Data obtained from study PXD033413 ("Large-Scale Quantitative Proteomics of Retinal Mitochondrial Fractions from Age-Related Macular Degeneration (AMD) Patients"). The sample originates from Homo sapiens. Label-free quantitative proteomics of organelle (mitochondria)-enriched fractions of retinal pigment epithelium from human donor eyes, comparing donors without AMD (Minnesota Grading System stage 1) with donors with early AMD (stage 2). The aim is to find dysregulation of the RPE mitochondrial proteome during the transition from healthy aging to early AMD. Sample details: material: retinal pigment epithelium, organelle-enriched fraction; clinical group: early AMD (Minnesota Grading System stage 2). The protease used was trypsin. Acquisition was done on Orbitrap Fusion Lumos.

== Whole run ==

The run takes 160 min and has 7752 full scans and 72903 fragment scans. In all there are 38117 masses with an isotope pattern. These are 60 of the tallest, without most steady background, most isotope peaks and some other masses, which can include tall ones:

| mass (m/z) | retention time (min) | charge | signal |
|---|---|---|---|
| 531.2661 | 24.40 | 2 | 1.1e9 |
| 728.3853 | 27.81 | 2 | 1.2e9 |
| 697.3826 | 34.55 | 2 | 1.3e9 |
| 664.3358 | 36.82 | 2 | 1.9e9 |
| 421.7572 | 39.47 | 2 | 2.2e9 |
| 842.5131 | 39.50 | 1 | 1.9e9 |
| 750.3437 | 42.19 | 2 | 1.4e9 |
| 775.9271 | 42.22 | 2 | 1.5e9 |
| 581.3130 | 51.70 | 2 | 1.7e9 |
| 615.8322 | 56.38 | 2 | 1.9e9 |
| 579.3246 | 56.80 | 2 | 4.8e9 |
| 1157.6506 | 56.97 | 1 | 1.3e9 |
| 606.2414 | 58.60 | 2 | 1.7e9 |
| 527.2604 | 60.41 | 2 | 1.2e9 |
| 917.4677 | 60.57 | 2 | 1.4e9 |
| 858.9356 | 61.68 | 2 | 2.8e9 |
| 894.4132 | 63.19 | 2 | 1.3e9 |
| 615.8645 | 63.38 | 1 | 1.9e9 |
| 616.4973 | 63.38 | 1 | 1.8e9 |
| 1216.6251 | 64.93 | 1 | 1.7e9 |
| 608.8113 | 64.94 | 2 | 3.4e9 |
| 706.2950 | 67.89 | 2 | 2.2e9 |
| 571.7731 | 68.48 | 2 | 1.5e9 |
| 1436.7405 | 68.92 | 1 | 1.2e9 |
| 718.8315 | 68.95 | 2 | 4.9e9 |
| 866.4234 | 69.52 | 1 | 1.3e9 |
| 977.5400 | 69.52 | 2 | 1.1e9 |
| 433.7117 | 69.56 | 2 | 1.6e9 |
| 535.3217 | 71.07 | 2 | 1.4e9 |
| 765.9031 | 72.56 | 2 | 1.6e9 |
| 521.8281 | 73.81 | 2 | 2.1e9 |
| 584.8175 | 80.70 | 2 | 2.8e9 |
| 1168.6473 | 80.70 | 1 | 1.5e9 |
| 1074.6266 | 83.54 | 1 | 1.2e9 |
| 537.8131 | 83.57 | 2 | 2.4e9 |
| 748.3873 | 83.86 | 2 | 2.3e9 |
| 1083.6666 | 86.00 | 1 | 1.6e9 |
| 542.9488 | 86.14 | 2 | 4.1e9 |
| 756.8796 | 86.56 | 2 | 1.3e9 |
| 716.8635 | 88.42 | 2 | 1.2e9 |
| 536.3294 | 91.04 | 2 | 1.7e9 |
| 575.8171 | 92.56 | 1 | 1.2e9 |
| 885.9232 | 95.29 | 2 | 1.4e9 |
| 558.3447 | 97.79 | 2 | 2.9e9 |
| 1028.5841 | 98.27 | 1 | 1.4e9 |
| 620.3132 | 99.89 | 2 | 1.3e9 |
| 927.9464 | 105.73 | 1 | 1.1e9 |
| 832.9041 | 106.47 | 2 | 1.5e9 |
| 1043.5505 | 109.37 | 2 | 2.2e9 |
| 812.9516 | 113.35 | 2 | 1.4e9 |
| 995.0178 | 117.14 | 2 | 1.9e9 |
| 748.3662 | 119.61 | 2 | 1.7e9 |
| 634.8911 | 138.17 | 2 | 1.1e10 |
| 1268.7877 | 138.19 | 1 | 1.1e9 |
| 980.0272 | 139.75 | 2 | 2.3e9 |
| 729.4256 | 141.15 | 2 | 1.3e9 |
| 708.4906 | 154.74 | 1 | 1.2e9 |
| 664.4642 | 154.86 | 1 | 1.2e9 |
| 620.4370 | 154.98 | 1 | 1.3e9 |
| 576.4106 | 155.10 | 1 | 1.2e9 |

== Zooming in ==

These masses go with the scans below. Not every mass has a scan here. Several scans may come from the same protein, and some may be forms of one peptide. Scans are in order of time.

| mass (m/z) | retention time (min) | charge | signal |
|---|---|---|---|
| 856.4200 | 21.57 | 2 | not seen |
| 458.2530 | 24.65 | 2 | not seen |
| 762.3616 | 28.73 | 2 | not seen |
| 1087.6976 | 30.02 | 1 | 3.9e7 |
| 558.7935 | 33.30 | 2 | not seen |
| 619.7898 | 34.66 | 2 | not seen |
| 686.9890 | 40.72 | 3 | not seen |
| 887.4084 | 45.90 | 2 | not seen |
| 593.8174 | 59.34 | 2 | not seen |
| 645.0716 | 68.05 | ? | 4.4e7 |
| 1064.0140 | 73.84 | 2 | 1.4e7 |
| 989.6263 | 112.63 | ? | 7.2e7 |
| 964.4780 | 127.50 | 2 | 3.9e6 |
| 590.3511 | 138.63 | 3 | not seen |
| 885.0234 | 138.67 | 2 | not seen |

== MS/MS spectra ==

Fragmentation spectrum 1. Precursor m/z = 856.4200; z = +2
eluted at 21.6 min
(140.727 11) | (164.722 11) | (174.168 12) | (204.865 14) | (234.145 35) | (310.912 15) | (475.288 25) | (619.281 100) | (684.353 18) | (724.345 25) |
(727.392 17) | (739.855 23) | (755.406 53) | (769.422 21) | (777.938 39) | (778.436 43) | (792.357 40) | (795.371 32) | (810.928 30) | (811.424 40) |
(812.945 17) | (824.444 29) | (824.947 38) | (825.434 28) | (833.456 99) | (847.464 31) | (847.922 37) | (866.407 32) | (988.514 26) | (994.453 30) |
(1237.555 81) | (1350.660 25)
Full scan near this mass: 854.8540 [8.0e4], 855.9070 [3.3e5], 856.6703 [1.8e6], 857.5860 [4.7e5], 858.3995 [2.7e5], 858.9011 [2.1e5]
Leading candidate: RTAEHEAAQQDLQSK
Posterior probability: 99%
Source protein: Kinectin (KTN1, Q86UP2)
Fragment annotation:
(140.727 11) <n/a> | (164.722 11) <n/a> | (174.168 12) <n/a> | (204.865 14) <n/a> | (234.145 35) <y2> | (310.912 15) <n/a> | (475.288 25) <y4> | (619.281 100) <b11++> | (684.353 18) <n/a> | (724.345 25) <b6> |
(727.392 17) <n/a> | (739.855 23) <b13++> | (755.406 53) <n/a> | (769.422 21) <n/a> | (777.938 39) <n/a> | (778.436 43) <n/a> | (792.357 40) <n/a> | (795.371 32) <b7> | (810.928 30) <n/a> | (811.424 40) <n/a> |
(812.945 17) <n/a> | (824.444 29) <n/a> | (824.947 38) <n/a> | (825.434 28) <n/a> | (833.456 99) <n/a> | (847.464 31) <n/a> | (847.922 37) <precursor-NH3++> | (866.407 32) <b8> | (988.514 26) <y9> | (994.453 30) <b9> |
(1237.555 81) <b11> | (1350.660 25) <b12>

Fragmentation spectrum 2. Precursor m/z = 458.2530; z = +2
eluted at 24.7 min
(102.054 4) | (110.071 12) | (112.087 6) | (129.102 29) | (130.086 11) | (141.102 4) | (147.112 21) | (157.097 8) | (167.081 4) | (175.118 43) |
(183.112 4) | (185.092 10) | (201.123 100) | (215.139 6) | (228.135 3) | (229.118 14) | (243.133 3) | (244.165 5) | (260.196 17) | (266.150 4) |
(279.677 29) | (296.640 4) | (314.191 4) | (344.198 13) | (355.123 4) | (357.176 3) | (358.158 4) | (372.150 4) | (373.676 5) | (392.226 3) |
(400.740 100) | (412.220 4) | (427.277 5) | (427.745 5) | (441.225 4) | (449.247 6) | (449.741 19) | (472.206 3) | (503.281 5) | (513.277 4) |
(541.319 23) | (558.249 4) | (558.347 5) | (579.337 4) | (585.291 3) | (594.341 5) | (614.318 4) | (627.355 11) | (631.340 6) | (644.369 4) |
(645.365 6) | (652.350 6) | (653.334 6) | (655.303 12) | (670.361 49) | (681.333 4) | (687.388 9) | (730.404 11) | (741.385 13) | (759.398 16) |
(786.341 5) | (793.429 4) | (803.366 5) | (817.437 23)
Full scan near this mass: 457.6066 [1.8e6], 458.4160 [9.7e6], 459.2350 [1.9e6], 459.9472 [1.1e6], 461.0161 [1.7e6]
Leading candidate: DIENLRR
Posterior probability: 99%
Source protein: Kinectin (KTN1, Q86UP2)
Fragment annotation:
(102.054 4) <imm. E> | (110.071 12) <n/a> | (112.087 6) <imm. R-NH3> | (129.102 29) <n/a> | (130.086 11) <n/a> | (141.102 4) <n/a> | (147.112 21) <n/a> | (157.097 8) <n/a> | (167.081 4) <n/a> | (175.118 43) <y1> |
(183.112 4) <n/a> | (185.092 10) <n/a> | (201.123 100) <a2> | (215.139 6) <internal-IE-CO> | (228.135 3) <internal-NL> | (229.118 14) <b2> | (243.133 3) <internal-IE> | (244.165 5) <n/a> | (260.196 17) <n/a> | (266.150 4) <n/a> |
(279.677 29) <y4++> | (296.640 4) <n/a> | (314.191 4) <y2-NH3> | (344.198 13) <y5++> | (355.123 4) <n/a> | (357.176 3) <internal-IEN> | (358.158 4) <b3> | (372.150 4) <n/a> | (373.676 5) <n/a> | (392.226 3) <y6-NH3++> |
(400.740 100) <y6++> | (412.220 4) <n/a> | (427.277 5) <y3-NH3> | (427.745 5) <n/a> | (441.225 4) <n/a> | (449.247 6) <precursor-H2O++> | (449.741 19) <precursor-NH3++> | (472.206 3) <b4> | (503.281 5) <n/a> | (513.277 4) <internal-ENLR> |
(541.319 23) <y4-NH3> | (558.249 4) <n/a> | (558.347 5) <y4> | (579.337 4) <n/a> | (585.291 3) <b5> | (594.341 5) <n/a> | (614.318 4) <n/a> | (627.355 11) <n/a> | (631.340 6) <n/a> | (644.369 4) <n/a> |
(645.365 6) <n/a> | (652.350 6) <n/a> | (653.334 6) <n/a> | (655.303 12) <n/a> | (670.361 49) <y5-NH3> | (681.333 4) <n/a> | (687.388 9) <y5> | (730.404 11) <n/a> | (741.385 13) <b6> | (759.398 16) <n/a> |
(786.341 5) <n/a> | (793.429 4) <n/a> | (803.366 5) <n/a> | (817.437 23) <n/a>

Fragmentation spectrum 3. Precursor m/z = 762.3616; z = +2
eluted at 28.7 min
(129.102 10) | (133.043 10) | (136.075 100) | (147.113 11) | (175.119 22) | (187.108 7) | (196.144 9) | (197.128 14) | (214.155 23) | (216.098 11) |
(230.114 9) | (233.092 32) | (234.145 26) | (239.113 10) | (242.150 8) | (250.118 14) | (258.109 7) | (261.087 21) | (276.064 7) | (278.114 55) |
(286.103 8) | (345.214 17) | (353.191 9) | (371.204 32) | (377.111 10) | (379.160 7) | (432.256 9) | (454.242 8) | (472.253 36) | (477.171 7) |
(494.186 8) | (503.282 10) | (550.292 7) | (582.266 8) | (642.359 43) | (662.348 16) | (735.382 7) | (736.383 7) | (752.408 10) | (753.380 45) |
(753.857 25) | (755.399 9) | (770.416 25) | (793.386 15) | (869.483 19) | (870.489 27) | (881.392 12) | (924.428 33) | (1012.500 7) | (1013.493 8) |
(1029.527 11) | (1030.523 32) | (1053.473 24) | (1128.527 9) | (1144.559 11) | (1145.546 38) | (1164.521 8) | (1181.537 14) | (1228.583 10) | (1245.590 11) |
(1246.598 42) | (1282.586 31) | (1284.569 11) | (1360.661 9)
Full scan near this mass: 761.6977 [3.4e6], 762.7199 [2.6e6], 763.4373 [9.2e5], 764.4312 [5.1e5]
Leading candidate: QLTQEMMTEKER
Posterior probability: 99%
Source protein: Kinectin (KTN1, Q86UP2)
Fragment annotation:
(129.102 10) <n/a> | (133.043 10) <n/a> | (136.075 100) <n/a> | (147.113 11) <n/a> | (175.119 22) <y1> | (187.108 7) <n/a> | (196.144 9) <n/a> | (197.128 14) <n/a> | (214.155 23) <a2> | (216.098 11) <n/a> |
(230.114 9) <n/a> | (233.092 32) <n/a> | (234.145 26) <n/a> | (239.113 10) <n/a> | (242.150 8) <b2> | (250.118 14) <n/a> | (258.109 7) <n/a> | (261.087 21) <n/a> | (276.064 7) <n/a> | (278.114 55) <n/a> |
(286.103 8) <n/a> | (345.214 17) <n/a> | (353.191 9) <n/a> | (371.204 32) <n/a> | (377.111 10) <n/a> | (379.160 7) <n/a> | (432.256 9) <y3> | (454.242 8) <n/a> | (472.253 36) <n/a> | (477.171 7) <n/a> |
(494.186 8) <n/a> | (503.282 10) <n/a> | (550.292 7) <n/a> | (582.266 8) <y9-H2O++> | (642.359 43) <n/a> | (662.348 16) <y5> | (735.382 7) <n/a> | (736.383 7) <n/a> | (752.408 10) <n/a> | (753.380 45) <n/a> |
(753.857 25) <precursor-NH3++> | (755.399 9) <n/a> | (770.416 25) <n/a> | (793.386 15) <y6> | (869.483 19) <n/a> | (870.489 27) <n/a> | (881.392 12) <n/a> | (924.428 33) <y7> | (1012.500 7) <n/a> | (1013.493 8) <n/a> |
(1029.527 11) <n/a> | (1030.523 32) <n/a> | (1053.473 24) <y8> | (1128.527 9) <n/a> | (1144.559 11) <n/a> | (1145.546 38) <n/a> | (1164.521 8) <y9-NH3> | (1181.537 14) <y9> | (1228.583 10) <n/a> | (1245.590 11) <n/a> |
(1246.598 42) <n/a> | (1282.586 31) <y10> | (1284.569 11) <n/a> | (1360.661 9) <n/a>
Apparently also in the isolation window: YNTDC(cam)VQGLTHSK [z=2] - 147.113 y1, 234.145 y2, 278.114 b2, 371.204 y3, 379.160 b3, 472.253 y4, 494.186 b4, 642.359 y6, 770.416 y7, 869.483 y8, 1245.590 y11

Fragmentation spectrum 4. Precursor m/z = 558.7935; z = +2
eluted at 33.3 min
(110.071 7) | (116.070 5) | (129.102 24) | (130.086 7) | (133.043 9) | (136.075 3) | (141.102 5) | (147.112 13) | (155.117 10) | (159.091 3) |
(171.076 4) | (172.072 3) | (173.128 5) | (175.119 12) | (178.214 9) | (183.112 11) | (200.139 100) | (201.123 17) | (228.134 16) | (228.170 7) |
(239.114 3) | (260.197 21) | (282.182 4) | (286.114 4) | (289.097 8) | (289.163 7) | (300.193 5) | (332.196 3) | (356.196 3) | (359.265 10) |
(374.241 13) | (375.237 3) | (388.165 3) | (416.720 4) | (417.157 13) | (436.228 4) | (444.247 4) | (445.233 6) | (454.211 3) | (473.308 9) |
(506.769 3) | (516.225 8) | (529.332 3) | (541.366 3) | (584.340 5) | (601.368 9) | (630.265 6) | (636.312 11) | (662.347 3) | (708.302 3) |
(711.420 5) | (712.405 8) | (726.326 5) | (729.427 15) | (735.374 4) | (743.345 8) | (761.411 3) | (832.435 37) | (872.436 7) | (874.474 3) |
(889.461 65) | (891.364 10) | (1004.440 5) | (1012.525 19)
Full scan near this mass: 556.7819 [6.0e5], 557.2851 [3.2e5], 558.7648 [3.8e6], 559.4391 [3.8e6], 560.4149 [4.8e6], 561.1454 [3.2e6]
Leading candidate: NIC(cam)QQVNIK
Posterior probability: 99%
Source protein: Eukaryotic translation initiation factor 3 subunit A (EIF3A, Q14152)
Fragment annotation:
(110.071 7) <n/a> | (116.070 5) <n/a> | (129.102 24) <y1-H2O> | (130.086 7) <y1-NH3> | (133.043 9) <imm. C(cam)> | (136.075 3) <n/a> | (141.102 5) <n/a> | (147.112 13) <y1> | (155.117 10) <n/a> | (159.091 3) <n/a> |
(171.076 4) <n/a> | (172.072 3) <n/a> | (173.128 5) <n/a> | (175.119 12) <n/a> | (178.214 9) <n/a> | (183.112 11) <n/a> | (200.139 100) <a2> | (201.123 17) <n/a> | (228.134 16) <b2> | (228.170 7) <n/a> |
(239.114 3) <n/a> | (260.197 21) <y2> | (282.182 4) <n/a> | (286.114 4) <n/a> | (289.097 8) <internal-C(cam)Q> | (289.163 7) <n/a> | (300.193 5) <n/a> | (332.196 3) <n/a> | (356.196 3) <internal-QQV> | (359.265 10) <n/a> |
(374.241 13) <y3> | (375.237 3) <n/a> | (388.165 3) <b3> | (416.720 4) <n/a> | (417.157 13) <internal-C(cam)QQ> | (436.228 4) <n/a> | (444.247 4) <n/a> | (445.233 6) <y7++> | (454.211 3) <n/a> | (473.308 9) <y4> |
(506.769 3) <n/a> | (516.225 8) <b4> | (529.332 3) <n/a> | (541.366 3) <n/a> | (584.340 5) <y5-NH3> | (601.368 9) <y5> | (630.265 6) <n/a> | (636.312 11) <n/a> | (662.347 3) <n/a> | (708.302 3) <n/a> |
(711.420 5) <n/a> | (712.405 8) <y6-NH3> | (726.326 5) <b6-NH3> | (729.427 15) <y6> | (735.374 4) <n/a> | (743.345 8) <b6> | (761.411 3) <n/a> | (832.435 37) <n/a> | (872.436 7) <y7-NH3> | (874.474 3) <n/a> |
(889.461 65) <y7> | (891.364 10) <n/a> | (1004.440 5) <n/a> | (1012.525 19) <n/a>

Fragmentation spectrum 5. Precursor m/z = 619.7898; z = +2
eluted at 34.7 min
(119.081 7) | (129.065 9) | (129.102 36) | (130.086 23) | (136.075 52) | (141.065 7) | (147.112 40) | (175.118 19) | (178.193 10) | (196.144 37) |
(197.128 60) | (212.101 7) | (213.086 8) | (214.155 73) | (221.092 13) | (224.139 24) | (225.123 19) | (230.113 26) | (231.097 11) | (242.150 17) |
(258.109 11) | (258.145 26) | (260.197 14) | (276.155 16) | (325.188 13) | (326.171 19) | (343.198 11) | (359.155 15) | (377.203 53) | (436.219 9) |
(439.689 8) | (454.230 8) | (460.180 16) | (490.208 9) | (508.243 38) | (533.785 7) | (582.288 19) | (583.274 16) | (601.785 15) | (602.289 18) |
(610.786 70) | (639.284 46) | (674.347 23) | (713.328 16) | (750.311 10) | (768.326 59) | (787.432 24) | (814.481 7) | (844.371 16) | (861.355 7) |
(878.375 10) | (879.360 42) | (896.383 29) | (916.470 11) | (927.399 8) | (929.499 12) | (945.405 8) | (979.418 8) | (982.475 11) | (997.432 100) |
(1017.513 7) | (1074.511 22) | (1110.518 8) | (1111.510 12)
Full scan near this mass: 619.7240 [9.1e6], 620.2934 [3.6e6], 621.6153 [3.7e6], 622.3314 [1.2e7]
Against scan 3, this peptide measures about 285.14 Da lighter. Shared peaks include that scan's b2. Moved by the same mass: scan 3's y3 to 147.112 (y1 here), y5 to 377.203 (y3 here), y6 to 508.243 (y4 here), y7 to 639.284 (y5 here), y8 to 768.326 (y6 here).
Leading candidate: QLTQEMMTEK
Posterior probability: 99%
Source protein: Kinectin (KTN1, Q86UP2)
Fragment annotation:
(119.081 7) <n/a> | (129.065 9) <n/a> | (129.102 36) <y1-H2O> | (130.086 23) <y1-NH3> | (136.075 52) <n/a> | (141.065 7) <n/a> | (147.112 40) <y1> | (175.118 19) <n/a> | (178.193 10) <n/a> | (196.144 37) <n/a> |
(197.128 60) <n/a> | (212.101 7) <internal-TQ-H2O> | (213.086 8) <internal-TE-H2O> | (214.155 73) <a2> | (221.092 13) <n/a> | (224.139 24) <b2-H2O> | (225.123 19) <b2-NH3> | (230.113 26) <internal-TQ> | (231.097 11) <internal-TE> | (242.150 17) <b2> |
(258.109 11) <internal-QE> | (258.145 26) <y2-H2O> | (260.197 14) <n/a> | (276.155 16) <y2> | (325.188 13) <b3-H2O> | (326.171 19) <b3-NH3> | (343.198 11) <b3> | (359.155 15) <internal-TQE> | (377.203 53) <y3> | (436.219 9) <n/a> |
(439.689 8) <y7-H2O++> | (454.230 8) <b4-NH3> | (460.180 16) <n/a> | (490.208 9) <n/a> | (508.243 38) <y4> | (533.785 7) <n/a> | (582.288 19) <b5-H2O> | (583.274 16) <b5-NH3> | (601.785 15) <n/a> | (602.289 18) <n/a> |
(610.786 70) <precursor-H2O++> | (639.284 46) <y5> | (674.347 23) <n/a> | (713.328 16) <b6-H2O> | (750.311 10) <y6-H2O> | (768.326 59) <y6> | (787.432 24) <n/a> | (814.481 7) <n/a> | (844.371 16) <b7-H2O> | (861.355 7) <n/a> |
(878.375 10) <y7-H2O> | (879.360 42) <y7-NH3> | (896.383 29) <y7> | (916.470 11) <n/a> | (927.399 8) <n/a> | (929.499 12) <n/a> | (945.405 8) <n/a> | (979.418 8) <y8-H2O> | (982.475 11) <n/a> | (997.432 100) <y8> |
(1017.513 7) <n/a> | (1074.511 22) <n/a> | (1110.518 8) <y9> | (1111.510 12) <n/a>

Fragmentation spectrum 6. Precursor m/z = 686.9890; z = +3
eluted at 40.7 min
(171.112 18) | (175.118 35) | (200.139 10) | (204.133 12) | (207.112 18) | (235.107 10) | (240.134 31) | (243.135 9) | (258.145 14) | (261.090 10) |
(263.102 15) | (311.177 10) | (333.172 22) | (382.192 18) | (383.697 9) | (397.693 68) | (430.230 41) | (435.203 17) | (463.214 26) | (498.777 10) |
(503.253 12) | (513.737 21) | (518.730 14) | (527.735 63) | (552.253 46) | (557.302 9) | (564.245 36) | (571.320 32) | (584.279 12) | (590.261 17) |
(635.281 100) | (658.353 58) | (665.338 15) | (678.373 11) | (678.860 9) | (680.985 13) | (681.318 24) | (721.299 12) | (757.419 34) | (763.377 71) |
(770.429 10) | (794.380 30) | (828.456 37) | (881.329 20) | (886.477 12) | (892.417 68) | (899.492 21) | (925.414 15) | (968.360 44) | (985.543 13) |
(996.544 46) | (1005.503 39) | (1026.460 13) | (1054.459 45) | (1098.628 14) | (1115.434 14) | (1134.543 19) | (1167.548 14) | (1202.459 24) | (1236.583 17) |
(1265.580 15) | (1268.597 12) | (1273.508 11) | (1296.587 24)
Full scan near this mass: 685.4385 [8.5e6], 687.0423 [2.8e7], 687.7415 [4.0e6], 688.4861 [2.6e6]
Leading candidate: EREHLEMELEKAEMER
Posterior probability: 98%
Source protein: Kinectin (KTN1, Q86UP2)
Fragment annotation:
(171.112 18) <n/a> | (175.118 35) <y1> | (200.139 10) <internal-KA> | (204.133 12) <n/a> | (207.112 18) <n/a> | (235.107 10) <n/a> | (240.134 31) <internal-EK-H2O> | (243.135 9) <internal-LE> | (258.145 14) <internal-EK> | (261.090 10) <internal-EM> |
(263.102 15) <n/a> | (311.177 10) <n/a> | (333.172 22) <b5++> | (382.192 18) <y6++> | (383.697 9) <n/a> | (397.693 68) <b6++> | (430.230 41) <n/a> | (435.203 17) <y3> | (463.214 26) <b7++> | (498.777 10) <n/a> |
(503.253 12) <y8++> | (513.737 21) <n/a> | (518.730 14) <b8-H2O++> | (527.735 63) <b8++> | (552.253 46) <b4> | (557.302 9) <n/a> | (564.245 36) <y4> | (571.320 32) <n/a> | (584.279 12) <b9++> | (590.261 17) <n/a> |
(635.281 100) <y5> | (658.353 58) <n/a> | (665.338 15) <b5> | (678.373 11) <n/a> | (678.860 9) <n/a> | (680.985 13) <precursor-H2O+++> | (681.318 24) <precursor-NH3+++> | (721.299 12) <n/a> | (757.419 34) <n/a> | (763.377 71) <y6> |
(770.429 10) <n/a> | (794.380 30) <b6> | (828.456 37) <n/a> | (881.329 20) <n/a> | (886.477 12) <n/a> | (892.417 68) <y7> | (899.492 21) <n/a> | (925.414 15) <b7> | (968.360 44) <n/a> | (985.543 13) <n/a> |
(996.544 46) <n/a> | (1005.503 39) <y8> | (1026.460 13) <a8> | (1054.459 45) <b8> | (1098.628 14) <n/a> | (1115.434 14) <n/a> | (1134.543 19) <y9> | (1167.548 14) <b9> | (1202.459 24) <n/a> | (1236.583 17) <n/a> |
(1265.580 15) <y10> | (1268.597 12) <a10> | (1273.508 11) <n/a> | (1296.587 24) <b10>

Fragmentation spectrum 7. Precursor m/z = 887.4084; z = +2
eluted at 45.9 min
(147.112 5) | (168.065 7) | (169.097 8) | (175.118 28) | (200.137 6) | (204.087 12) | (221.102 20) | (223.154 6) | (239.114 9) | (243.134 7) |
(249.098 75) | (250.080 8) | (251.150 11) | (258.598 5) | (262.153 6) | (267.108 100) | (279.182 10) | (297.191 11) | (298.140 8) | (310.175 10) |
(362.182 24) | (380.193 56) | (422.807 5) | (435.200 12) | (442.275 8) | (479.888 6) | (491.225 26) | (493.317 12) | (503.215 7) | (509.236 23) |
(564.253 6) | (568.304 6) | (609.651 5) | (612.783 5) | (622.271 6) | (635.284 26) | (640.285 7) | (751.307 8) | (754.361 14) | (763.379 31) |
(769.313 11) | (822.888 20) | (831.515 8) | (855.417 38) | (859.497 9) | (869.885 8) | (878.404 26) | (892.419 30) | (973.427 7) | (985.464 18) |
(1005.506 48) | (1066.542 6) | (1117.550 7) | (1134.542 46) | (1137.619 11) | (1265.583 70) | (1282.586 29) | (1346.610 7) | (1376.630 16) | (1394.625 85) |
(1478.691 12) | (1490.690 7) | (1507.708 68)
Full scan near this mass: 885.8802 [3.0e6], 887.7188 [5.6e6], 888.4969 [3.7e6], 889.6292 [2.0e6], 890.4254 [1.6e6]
Against scan 6, the neutral mass is about 285.14 Da lighter. Shared peaks include scan 6's y1, y3, y5, y6, y7, y8, y9 and y10. Moved by the same mass: scan 6's b4 to 267.108 (b2 here), b5 to 380.193 (b3 here), b6 to 509.236 (b4 here), b8 to 769.313 (b6 here).
Leading candidate: EHLEMELEKAEMER
Posterior probability: 99%
Source protein: Kinectin (KTN1, Q86UP2)
Fragment annotation:
(147.112 5) <n/a> | (168.065 7) <n/a> | (169.097 8) <n/a> | (175.118 28) <y1> | (200.137 6) <n/a> | (204.087 12) <n/a> | (221.102 20) <n/a> | (223.154 6) <internal-HL-CO> | (239.114 9) <a2> | (243.134 7) <internal-LE> |
(249.098 75) <b2-H2O> | (250.080 8) <n/a> | (251.150 11) <internal-HL> | (258.598 5) <n/a> | (262.153 6) <n/a> | (267.108 100) <b2> | (279.182 10) <n/a> | (297.191 11) <n/a> | (298.140 8) <n/a> | (310.175 10) <n/a> |
(362.182 24) <b3-H2O> | (380.193 56) <b3> | (422.807 5) <n/a> | (435.200 12) <y3> | (442.275 8) <n/a> | (479.888 6) <n/a> | (491.225 26) <b4-H2O> | (493.317 12) <n/a> | (503.215 7) <internal-LEME> | (509.236 23) <b4> |
(564.253 6) <n/a> | (568.304 6) <n/a> | (609.651 5) <n/a> | (612.783 5) <n/a> | (622.271 6) <b5-H2O> | (635.284 26) <y5> | (640.285 7) <n/a> | (751.307 8) <b6-H2O> | (754.361 14) <y12++> | (763.379 31) <y6> |
(769.313 11) <b6> | (822.888 20) <y13++> | (831.515 8) <n/a> | (855.417 38) <n/a> | (859.497 9) <n/a> | (869.885 8) <n/a> | (878.404 26) <precursor-H2O++> | (892.419 30) <y7> | (973.427 7) <n/a> | (985.464 18) <n/a> |
(1005.506 48) <y8> | (1066.542 6) <n/a> | (1117.550 7) <n/a> | (1134.542 46) <y9> | (1137.619 11) <n/a> | (1265.583 70) <y10> | (1282.586 29) <n/a> | (1346.610 7) <n/a> | (1376.630 16) <y11-H2O> | (1394.625 85) <y11> |
(1478.691 12) <n/a> | (1490.690 7) <y12-NH3> | (1507.708 68) <y12>

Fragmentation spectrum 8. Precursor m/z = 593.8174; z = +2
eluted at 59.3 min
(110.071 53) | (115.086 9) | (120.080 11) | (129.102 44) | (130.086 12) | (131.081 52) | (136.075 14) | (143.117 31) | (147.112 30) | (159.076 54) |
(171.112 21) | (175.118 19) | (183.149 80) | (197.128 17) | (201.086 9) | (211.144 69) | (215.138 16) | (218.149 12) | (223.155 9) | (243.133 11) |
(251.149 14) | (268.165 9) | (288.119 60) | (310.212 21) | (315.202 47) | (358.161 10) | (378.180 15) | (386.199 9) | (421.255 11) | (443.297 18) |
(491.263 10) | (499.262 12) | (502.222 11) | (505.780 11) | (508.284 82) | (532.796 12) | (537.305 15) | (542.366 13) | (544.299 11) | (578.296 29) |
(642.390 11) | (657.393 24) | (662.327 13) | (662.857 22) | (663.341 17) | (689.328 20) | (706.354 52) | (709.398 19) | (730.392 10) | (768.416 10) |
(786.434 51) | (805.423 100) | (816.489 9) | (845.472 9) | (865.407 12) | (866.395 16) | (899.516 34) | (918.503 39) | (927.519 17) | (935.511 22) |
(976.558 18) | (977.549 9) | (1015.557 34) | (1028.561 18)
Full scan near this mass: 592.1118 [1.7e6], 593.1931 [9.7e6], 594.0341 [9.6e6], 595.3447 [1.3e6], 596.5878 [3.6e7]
Leading candidate: SAEIEDVKPAK
Posterior probability: 99%
Source protein: NADH dehydrogenase [ubiquinone] 1 alpha subcomplex subunit 9, mitochondrial (NDUFA9, Q16795)
Fragment annotation:
(110.071 53) <n/a> | (115.086 9) <n/a> | (120.080 11) <n/a> | (129.102 44) <y1-H2O> | (130.086 12) <y1-NH3> | (131.081 52) <a2> | (136.075 14) <n/a> | (143.117 31) <n/a> | (147.112 30) <y1> | (159.076 54) <b2> |
(171.112 21) <n/a> | (175.118 19) <n/a> | (183.149 80) <n/a> | (197.128 17) <n/a> | (201.086 9) <n/a> | (211.144 69) <n/a> | (215.138 16) <n/a> | (218.149 12) <y2> | (223.155 9) <n/a> | (243.133 11) <n/a> |
(251.149 14) <n/a> | (268.165 9) <n/a> | (288.119 60) <b3> | (310.212 21) <n/a> | (315.202 47) <y3> | (358.161 10) <internal-IED> | (378.180 15) <n/a> | (386.199 9) <n/a> | (421.255 11) <n/a> | (443.297 18) <y4> |
(491.263 10) <n/a> | (499.262 12) <n/a> | (502.222 11) <n/a> | (505.780 11) <y9-H2O++> | (508.284 82) <n/a> | (532.796 12) <n/a> | (537.305 15) <n/a> | (542.366 13) <y5> | (544.299 11) <n/a> | (578.296 29) <n/a> |
(642.390 11) <n/a> | (657.393 24) <y6> | (662.327 13) <n/a> | (662.857 22) <n/a> | (663.341 17) <n/a> | (689.328 20) <n/a> | (706.354 52) <n/a> | (709.398 19) <n/a> | (730.392 10) <n/a> | (768.416 10) <n/a> |
(786.434 51) <y7> | (805.423 100) <n/a> | (816.489 9) <n/a> | (845.472 9) <n/a> | (865.407 12) <n/a> | (866.395 16) <n/a> | (899.516 34) <y8> | (918.503 39) <n/a> | (927.519 17) <n/a> | (935.511 22) <n/a> |
(976.558 18) <n/a> | (977.549 9) <n/a> | (1015.557 34) <n/a> | (1028.561 18) <y9>

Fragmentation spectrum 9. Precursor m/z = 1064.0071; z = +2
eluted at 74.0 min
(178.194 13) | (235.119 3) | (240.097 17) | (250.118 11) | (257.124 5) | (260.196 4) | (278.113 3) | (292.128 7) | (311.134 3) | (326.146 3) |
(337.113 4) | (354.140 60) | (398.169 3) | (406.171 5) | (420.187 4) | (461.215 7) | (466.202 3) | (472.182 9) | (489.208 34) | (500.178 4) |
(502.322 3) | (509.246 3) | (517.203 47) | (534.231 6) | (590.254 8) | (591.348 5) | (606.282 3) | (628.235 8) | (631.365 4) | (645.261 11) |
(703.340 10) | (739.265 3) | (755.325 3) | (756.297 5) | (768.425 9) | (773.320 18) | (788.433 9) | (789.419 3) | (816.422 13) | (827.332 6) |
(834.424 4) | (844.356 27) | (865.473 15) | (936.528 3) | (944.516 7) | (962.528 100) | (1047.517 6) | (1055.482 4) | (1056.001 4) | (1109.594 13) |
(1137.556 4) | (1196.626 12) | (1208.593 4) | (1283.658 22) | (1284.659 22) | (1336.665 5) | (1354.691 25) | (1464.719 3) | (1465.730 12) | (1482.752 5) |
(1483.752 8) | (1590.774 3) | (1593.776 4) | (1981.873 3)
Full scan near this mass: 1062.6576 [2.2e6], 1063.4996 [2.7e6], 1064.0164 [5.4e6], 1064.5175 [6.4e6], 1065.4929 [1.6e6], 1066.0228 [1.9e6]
Leading candidate: (pyro)-QQNYQQASSFPPHEELLK
Posterior probability: 99%
Source protein: Kinectin (KTN1, Q86UP2)
Fragment annotation:
(178.194 13) <n/a> | (235.119 3) <internal-PH> | (240.097 17) <b2> | (250.118 11) <internal-NY-CO> | (257.124 5) <internal-QQ> | (260.196 4) <y2> | (278.113 3) <internal-NY> | (292.128 7) <internal-YQ> | (311.134 3) <n/a> | (326.146 3) <a3> |
(337.113 4) <b3-NH3> | (354.140 60) <b3> | (398.169 3) <n/a> | (406.171 5) <internal-QNY> | (420.187 4) <internal-YQQ> | (461.215 7) <internal-PPHE> | (466.202 3) <n/a> | (472.182 9) <n/a> | (489.208 34) <a4> | (500.178 4) <b4-NH3> |
(502.322 3) <y4> | (509.246 3) <n/a> | (517.203 47) <b4> | (534.231 6) <internal-QNYQ> | (590.254 8) <internal-PPHEE> | (591.348 5) <n/a> | (606.282 3) <internal-PHEEL> | (628.235 8) <b5-NH3> | (631.365 4) <y5> | (645.261 11) <b5> |
(703.340 10) <internal-PPHEEL> | (739.265 3) <n/a> | (755.325 3) <n/a> | (756.297 5) <b6-NH3> | (768.425 9) <y6> | (773.320 18) <b6> | (788.433 9) <n/a> | (789.419 3) <n/a> | (816.422 13) <n/a> | (827.332 6) <b7-NH3> |
(834.424 4) <n/a> | (844.356 27) <b7> | (865.473 15) <y7> | (936.528 3) <n/a> | (944.516 7) <y8-H2O> | (962.528 100) <y8> | (1047.517 6) <n/a> | (1055.482 4) <n/a> | (1056.001 4) <n/a> | (1109.594 13) <y9> |
(1137.556 4) <n/a> | (1196.626 12) <y10> | (1208.593 4) <n/a> | (1283.658 22) <y11> | (1284.659 22) <y11 M+1> | (1336.665 5) <n/a> | (1354.691 25) <y12> | (1464.719 3) <n/a> | (1465.730 12) <y13-NH3> | (1482.752 5) <y13> |
(1483.752 8) <y13 M+1> | (1590.774 3) <n/a> | (1593.776 4) <y14-NH3> | (1981.873 3) <n/a>

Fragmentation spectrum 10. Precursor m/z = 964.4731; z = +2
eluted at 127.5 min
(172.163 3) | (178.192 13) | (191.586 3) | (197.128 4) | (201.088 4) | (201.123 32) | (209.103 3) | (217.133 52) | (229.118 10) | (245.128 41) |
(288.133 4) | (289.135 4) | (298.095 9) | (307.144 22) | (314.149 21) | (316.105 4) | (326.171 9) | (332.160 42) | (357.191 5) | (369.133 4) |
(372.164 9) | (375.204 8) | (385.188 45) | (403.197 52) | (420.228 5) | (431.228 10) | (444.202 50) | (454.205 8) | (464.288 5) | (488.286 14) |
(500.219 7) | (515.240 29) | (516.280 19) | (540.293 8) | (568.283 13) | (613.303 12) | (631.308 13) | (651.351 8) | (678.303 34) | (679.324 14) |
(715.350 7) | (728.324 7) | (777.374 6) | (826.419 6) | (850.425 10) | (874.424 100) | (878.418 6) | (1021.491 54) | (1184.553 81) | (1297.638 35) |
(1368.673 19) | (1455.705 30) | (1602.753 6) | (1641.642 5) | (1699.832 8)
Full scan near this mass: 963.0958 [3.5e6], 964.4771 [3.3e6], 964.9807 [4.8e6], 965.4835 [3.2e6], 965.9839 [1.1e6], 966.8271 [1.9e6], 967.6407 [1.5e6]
Leading candidate: DIPFSAIYFPVYAHC(cam)K
Posterior probability: 99%
Source protein: Electrogenic aspartate/glutamate antiporter SLC25A12, mitochondrial (SLC25A12, O75746)
Fragment annotation:
(172.163 3) <n/a> | (178.192 13) <n/a> | (191.586 3) <n/a> | (197.128 4) <internal-PV> | (201.088 4) <n/a> | (201.123 32) <a2> | (209.103 3) <internal-AH> | (217.133 52) <internal-PF-CO> | (229.118 10) <b2> | (245.128 41) <internal-PF> |
(288.133 4) <n/a> | (289.135 4) <y2-H2O> | (298.095 9) <internal-HC(cam)> | (307.144 22) <y2> | (314.149 21) <internal-PFS-H2O> | (316.105 4) <n/a> | (326.171 9) <b3> | (332.160 42) <internal-PFS> | (357.191 5) <n/a> | (369.133 4) <internal-AHC(cam)> |
(372.164 9) <internal-YAH> | (375.204 8) <n/a> | (385.188 45) <n/a> | (403.197 52) <internal-PFSA> | (420.228 5) <n/a> | (431.228 10) <internal-PVYA> | (444.202 50) <y3> | (454.205 8) <n/a> | (464.288 5) <n/a> | (488.286 14) <n/a> |
(500.219 7) <n/a> | (515.240 29) <y4> | (516.280 19) <internal-PFSAI> | (540.293 8) <n/a> | (568.283 13) <n/a> | (613.303 12) <b6-H2O> | (631.308 13) <b6> | (651.351 8) <n/a> | (678.303 34) <y5> | (679.324 14) <n/a> |
(715.350 7) <n/a> | (728.324 7) <internal-PVYAHC(cam)> | (777.374 6) <y6> | (826.419 6) <n/a> | (850.425 10) <y14++> | (874.424 100) <y7> | (878.418 6) <n/a> | (1021.491 54) <y8> | (1184.553 81) <y9> | (1297.638 35) <y10> |
(1368.673 19) <y11> | (1455.705 30) <y12> | (1602.753 6) <n/a> | (1641.642 5) <n/a> | (1699.832 8) <y14>

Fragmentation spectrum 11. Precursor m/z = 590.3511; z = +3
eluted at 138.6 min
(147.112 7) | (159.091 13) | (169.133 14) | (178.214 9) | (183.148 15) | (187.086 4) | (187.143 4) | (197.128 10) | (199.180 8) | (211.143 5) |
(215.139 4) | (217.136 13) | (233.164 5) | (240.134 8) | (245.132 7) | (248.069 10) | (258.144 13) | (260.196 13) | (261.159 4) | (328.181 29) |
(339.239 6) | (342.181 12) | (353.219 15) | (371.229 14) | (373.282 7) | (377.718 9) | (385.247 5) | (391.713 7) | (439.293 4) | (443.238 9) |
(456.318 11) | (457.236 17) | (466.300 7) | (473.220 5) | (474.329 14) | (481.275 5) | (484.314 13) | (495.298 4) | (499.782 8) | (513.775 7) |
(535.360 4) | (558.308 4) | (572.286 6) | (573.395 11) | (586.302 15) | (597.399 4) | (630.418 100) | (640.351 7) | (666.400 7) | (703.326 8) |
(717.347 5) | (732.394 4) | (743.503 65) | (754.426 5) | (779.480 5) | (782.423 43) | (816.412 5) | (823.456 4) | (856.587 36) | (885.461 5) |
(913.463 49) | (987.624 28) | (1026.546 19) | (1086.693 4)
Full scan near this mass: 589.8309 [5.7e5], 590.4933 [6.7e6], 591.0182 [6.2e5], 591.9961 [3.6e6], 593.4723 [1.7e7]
Leading candidate: SC(cam)KPIPVMLLGVTLLK
Posterior probability: 99%
Source protein: Solute carrier family 35 member B1 (SLC35B1, P78383)
Fragment annotation:
(147.112 7) <y1> | (159.091 13) <n/a> | (169.133 14) <internal-PV-CO> | (178.214 9) <n/a> | (183.148 15) <internal-PI-CO> | (187.086 4) <n/a> | (187.143 4) <y3++> | (197.128 10) <internal-PV> | (199.180 8) <n/a> | (211.143 5) <internal-PI> |
(215.139 4) <internal-TL> | (217.136 13) <internal-ML-CO> | (233.164 5) <n/a> | (240.134 8) <internal-GVT-H2O> | (245.132 7) <internal-ML> | (248.069 10) <b2> | (258.144 13) <internal-GVT> | (260.196 13) <y2> | (261.159 4) <n/a> | (328.181 29) <n/a> |
(339.239 6) <internal-KPI> | (342.181 12) <b6++> | (353.219 15) <n/a> | (371.229 14) <internal-LGVT> | (373.282 7) <y3> | (377.718 9) <n/a> | (385.247 5) <n/a> | (391.713 7) <b7++> | (439.293 4) <n/a> | (443.238 9) <n/a> |
(456.318 11) <y4-H2O> | (457.236 17) <b8++> | (466.300 7) <n/a> | (473.220 5) <b4> | (474.329 14) <y4> | (481.275 5) <n/a> | (484.314 13) <n/a> | (495.298 4) <n/a> | (499.782 8) <n/a> | (513.775 7) <b9++> |
(535.360 4) <n/a> | (558.308 4) <a5> | (572.286 6) <n/a> | (573.395 11) <y5> | (586.302 15) <b5> | (597.399 4) <n/a> | (630.418 100) <y6> | (640.351 7) <n/a> | (666.400 7) <n/a> | (703.326 8) <n/a> |
(717.347 5) <n/a> | (732.394 4) <n/a> | (743.503 65) <y7> | (754.426 5) <a7> | (779.480 5) <n/a> | (782.423 43) <b7> | (816.412 5) <n/a> | (823.456 4) <n/a> | (856.587 36) <y8> | (885.461 5) <n/a> |
(913.463 49) <b8> | (987.624 28) <y9> | (1026.546 19) <b9> | (1086.693 4) <y10>

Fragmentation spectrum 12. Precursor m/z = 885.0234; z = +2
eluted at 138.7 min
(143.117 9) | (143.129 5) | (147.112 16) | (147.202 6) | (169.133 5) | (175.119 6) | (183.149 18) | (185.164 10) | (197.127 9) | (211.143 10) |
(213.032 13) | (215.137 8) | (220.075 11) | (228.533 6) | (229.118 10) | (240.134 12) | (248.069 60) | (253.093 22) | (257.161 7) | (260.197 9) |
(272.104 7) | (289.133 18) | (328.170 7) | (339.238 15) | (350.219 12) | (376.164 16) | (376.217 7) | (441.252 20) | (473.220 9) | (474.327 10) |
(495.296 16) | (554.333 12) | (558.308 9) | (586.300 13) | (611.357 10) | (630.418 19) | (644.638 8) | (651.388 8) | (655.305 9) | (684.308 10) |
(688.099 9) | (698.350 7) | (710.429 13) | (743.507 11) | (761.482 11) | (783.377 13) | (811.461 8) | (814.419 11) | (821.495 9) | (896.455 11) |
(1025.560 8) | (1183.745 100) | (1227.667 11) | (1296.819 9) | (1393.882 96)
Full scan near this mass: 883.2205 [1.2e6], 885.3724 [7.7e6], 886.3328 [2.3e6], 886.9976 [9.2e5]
The same neutral mass as scan 11, at another charge and at about the same time. The peaks in common include scan 11's b2, b4, b5, y1, y2, y4, y6 and y7.
Leading candidate: SC(cam)KPIPVMLLGVTLLK
Posterior probability: 99%
Source protein: Solute carrier family 35 member B1 (SLC35B1, P78383)
Fragment annotation:
(143.117 9) <n/a> | (143.129 5) <n/a> | (147.112 16) <y1> | (147.202 6) <n/a> | (169.133 5) <internal-PV-CO> | (175.119 6) <n/a> | (183.149 18) <internal-PI-CO> | (185.164 10) <n/a> | (197.127 9) <internal-PV> | (211.143 10) <internal-PI> |
(213.032 13) <n/a> | (215.137 8) <internal-TL> | (220.075 11) <a2> | (228.533 6) <n/a> | (229.118 10) <n/a> | (240.134 12) <n/a> | (248.069 60) <b2> | (253.093 22) <n/a> | (257.161 7) <n/a> | (260.197 9) <y2> |
(272.104 7) <n/a> | (289.133 18) <internal-C(cam)K> | (328.170 7) <internal-PVM> | (339.238 15) <internal-KPI> | (350.219 12) <n/a> | (376.164 16) <b3> | (376.217 7) <n/a> | (441.252 20) <internal-IPVM> | (473.220 9) <b4> | (474.327 10) <y4> |
(495.296 16) <n/a> | (554.333 12) <internal-PVMLL> | (558.308 9) <a5> | (586.300 13) <b5> | (611.357 10) <internal-PVMLLG> | (630.418 19) <y6> | (644.638 8) <n/a> | (651.388 8) <internal-PIPVML> | (655.305 9) <n/a> | (684.308 10) <n/a> |
(688.099 9) <n/a> | (698.350 7) <n/a> | (710.429 13) <n/a> | (743.507 11) <y7> | (761.482 11) <n/a> | (783.377 13) <n/a> | (811.461 8) <n/a> | (814.419 11) <n/a> | (821.495 9) <n/a> | (896.455 11) <n/a> |
(1025.560 8) <n/a> | (1183.745 100) <y11> | (1227.667 11) <n/a> | (1296.819 9) <y12> | (1393.882 96) <y13>

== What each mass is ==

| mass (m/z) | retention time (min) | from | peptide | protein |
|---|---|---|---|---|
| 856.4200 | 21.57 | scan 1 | RTAEHEAAQQDLQSK | KTN1 |
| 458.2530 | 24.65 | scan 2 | DIENLRR | KTN1 |
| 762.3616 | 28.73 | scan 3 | QLTQEMMTEKER | KTN1 |
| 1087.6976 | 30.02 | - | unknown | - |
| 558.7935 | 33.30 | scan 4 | NIC(cam)QQVNIK | EIF3A |
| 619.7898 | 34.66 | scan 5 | QLTQEMMTEK | KTN1 |
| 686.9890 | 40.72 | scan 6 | EREHLEMELEKAEMER | KTN1 |
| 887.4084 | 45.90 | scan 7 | EHLEMELEKAEMER | KTN1 |
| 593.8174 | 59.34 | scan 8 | SAEIEDVKPAK | NDUFA9 |
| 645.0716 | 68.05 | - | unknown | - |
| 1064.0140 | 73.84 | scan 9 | (pyro)-QQNYQQASSFPPHEELLK | KTN1 |
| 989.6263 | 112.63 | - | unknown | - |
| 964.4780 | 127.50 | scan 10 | DIPFSAIYFPVYAHC(cam)K | SLC25A12 |
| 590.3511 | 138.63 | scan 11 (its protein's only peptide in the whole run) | SC(cam)KPIPVMLLGVTLLK | SLC35B1 (rests on one peptide) |
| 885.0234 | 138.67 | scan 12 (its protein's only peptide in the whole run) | SC(cam)KPIPVMLLGVTLLK | SLC35B1 (rests on one peptide) |

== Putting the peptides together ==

- Scans 1, 2, 3, 5, 6, 7 and 9: 7 peptides of Kinectin (KTN1, Q86UP2). These scans cover residues 357-368, 507-521, 982-999 and 1198-1220 of its 1357 residues.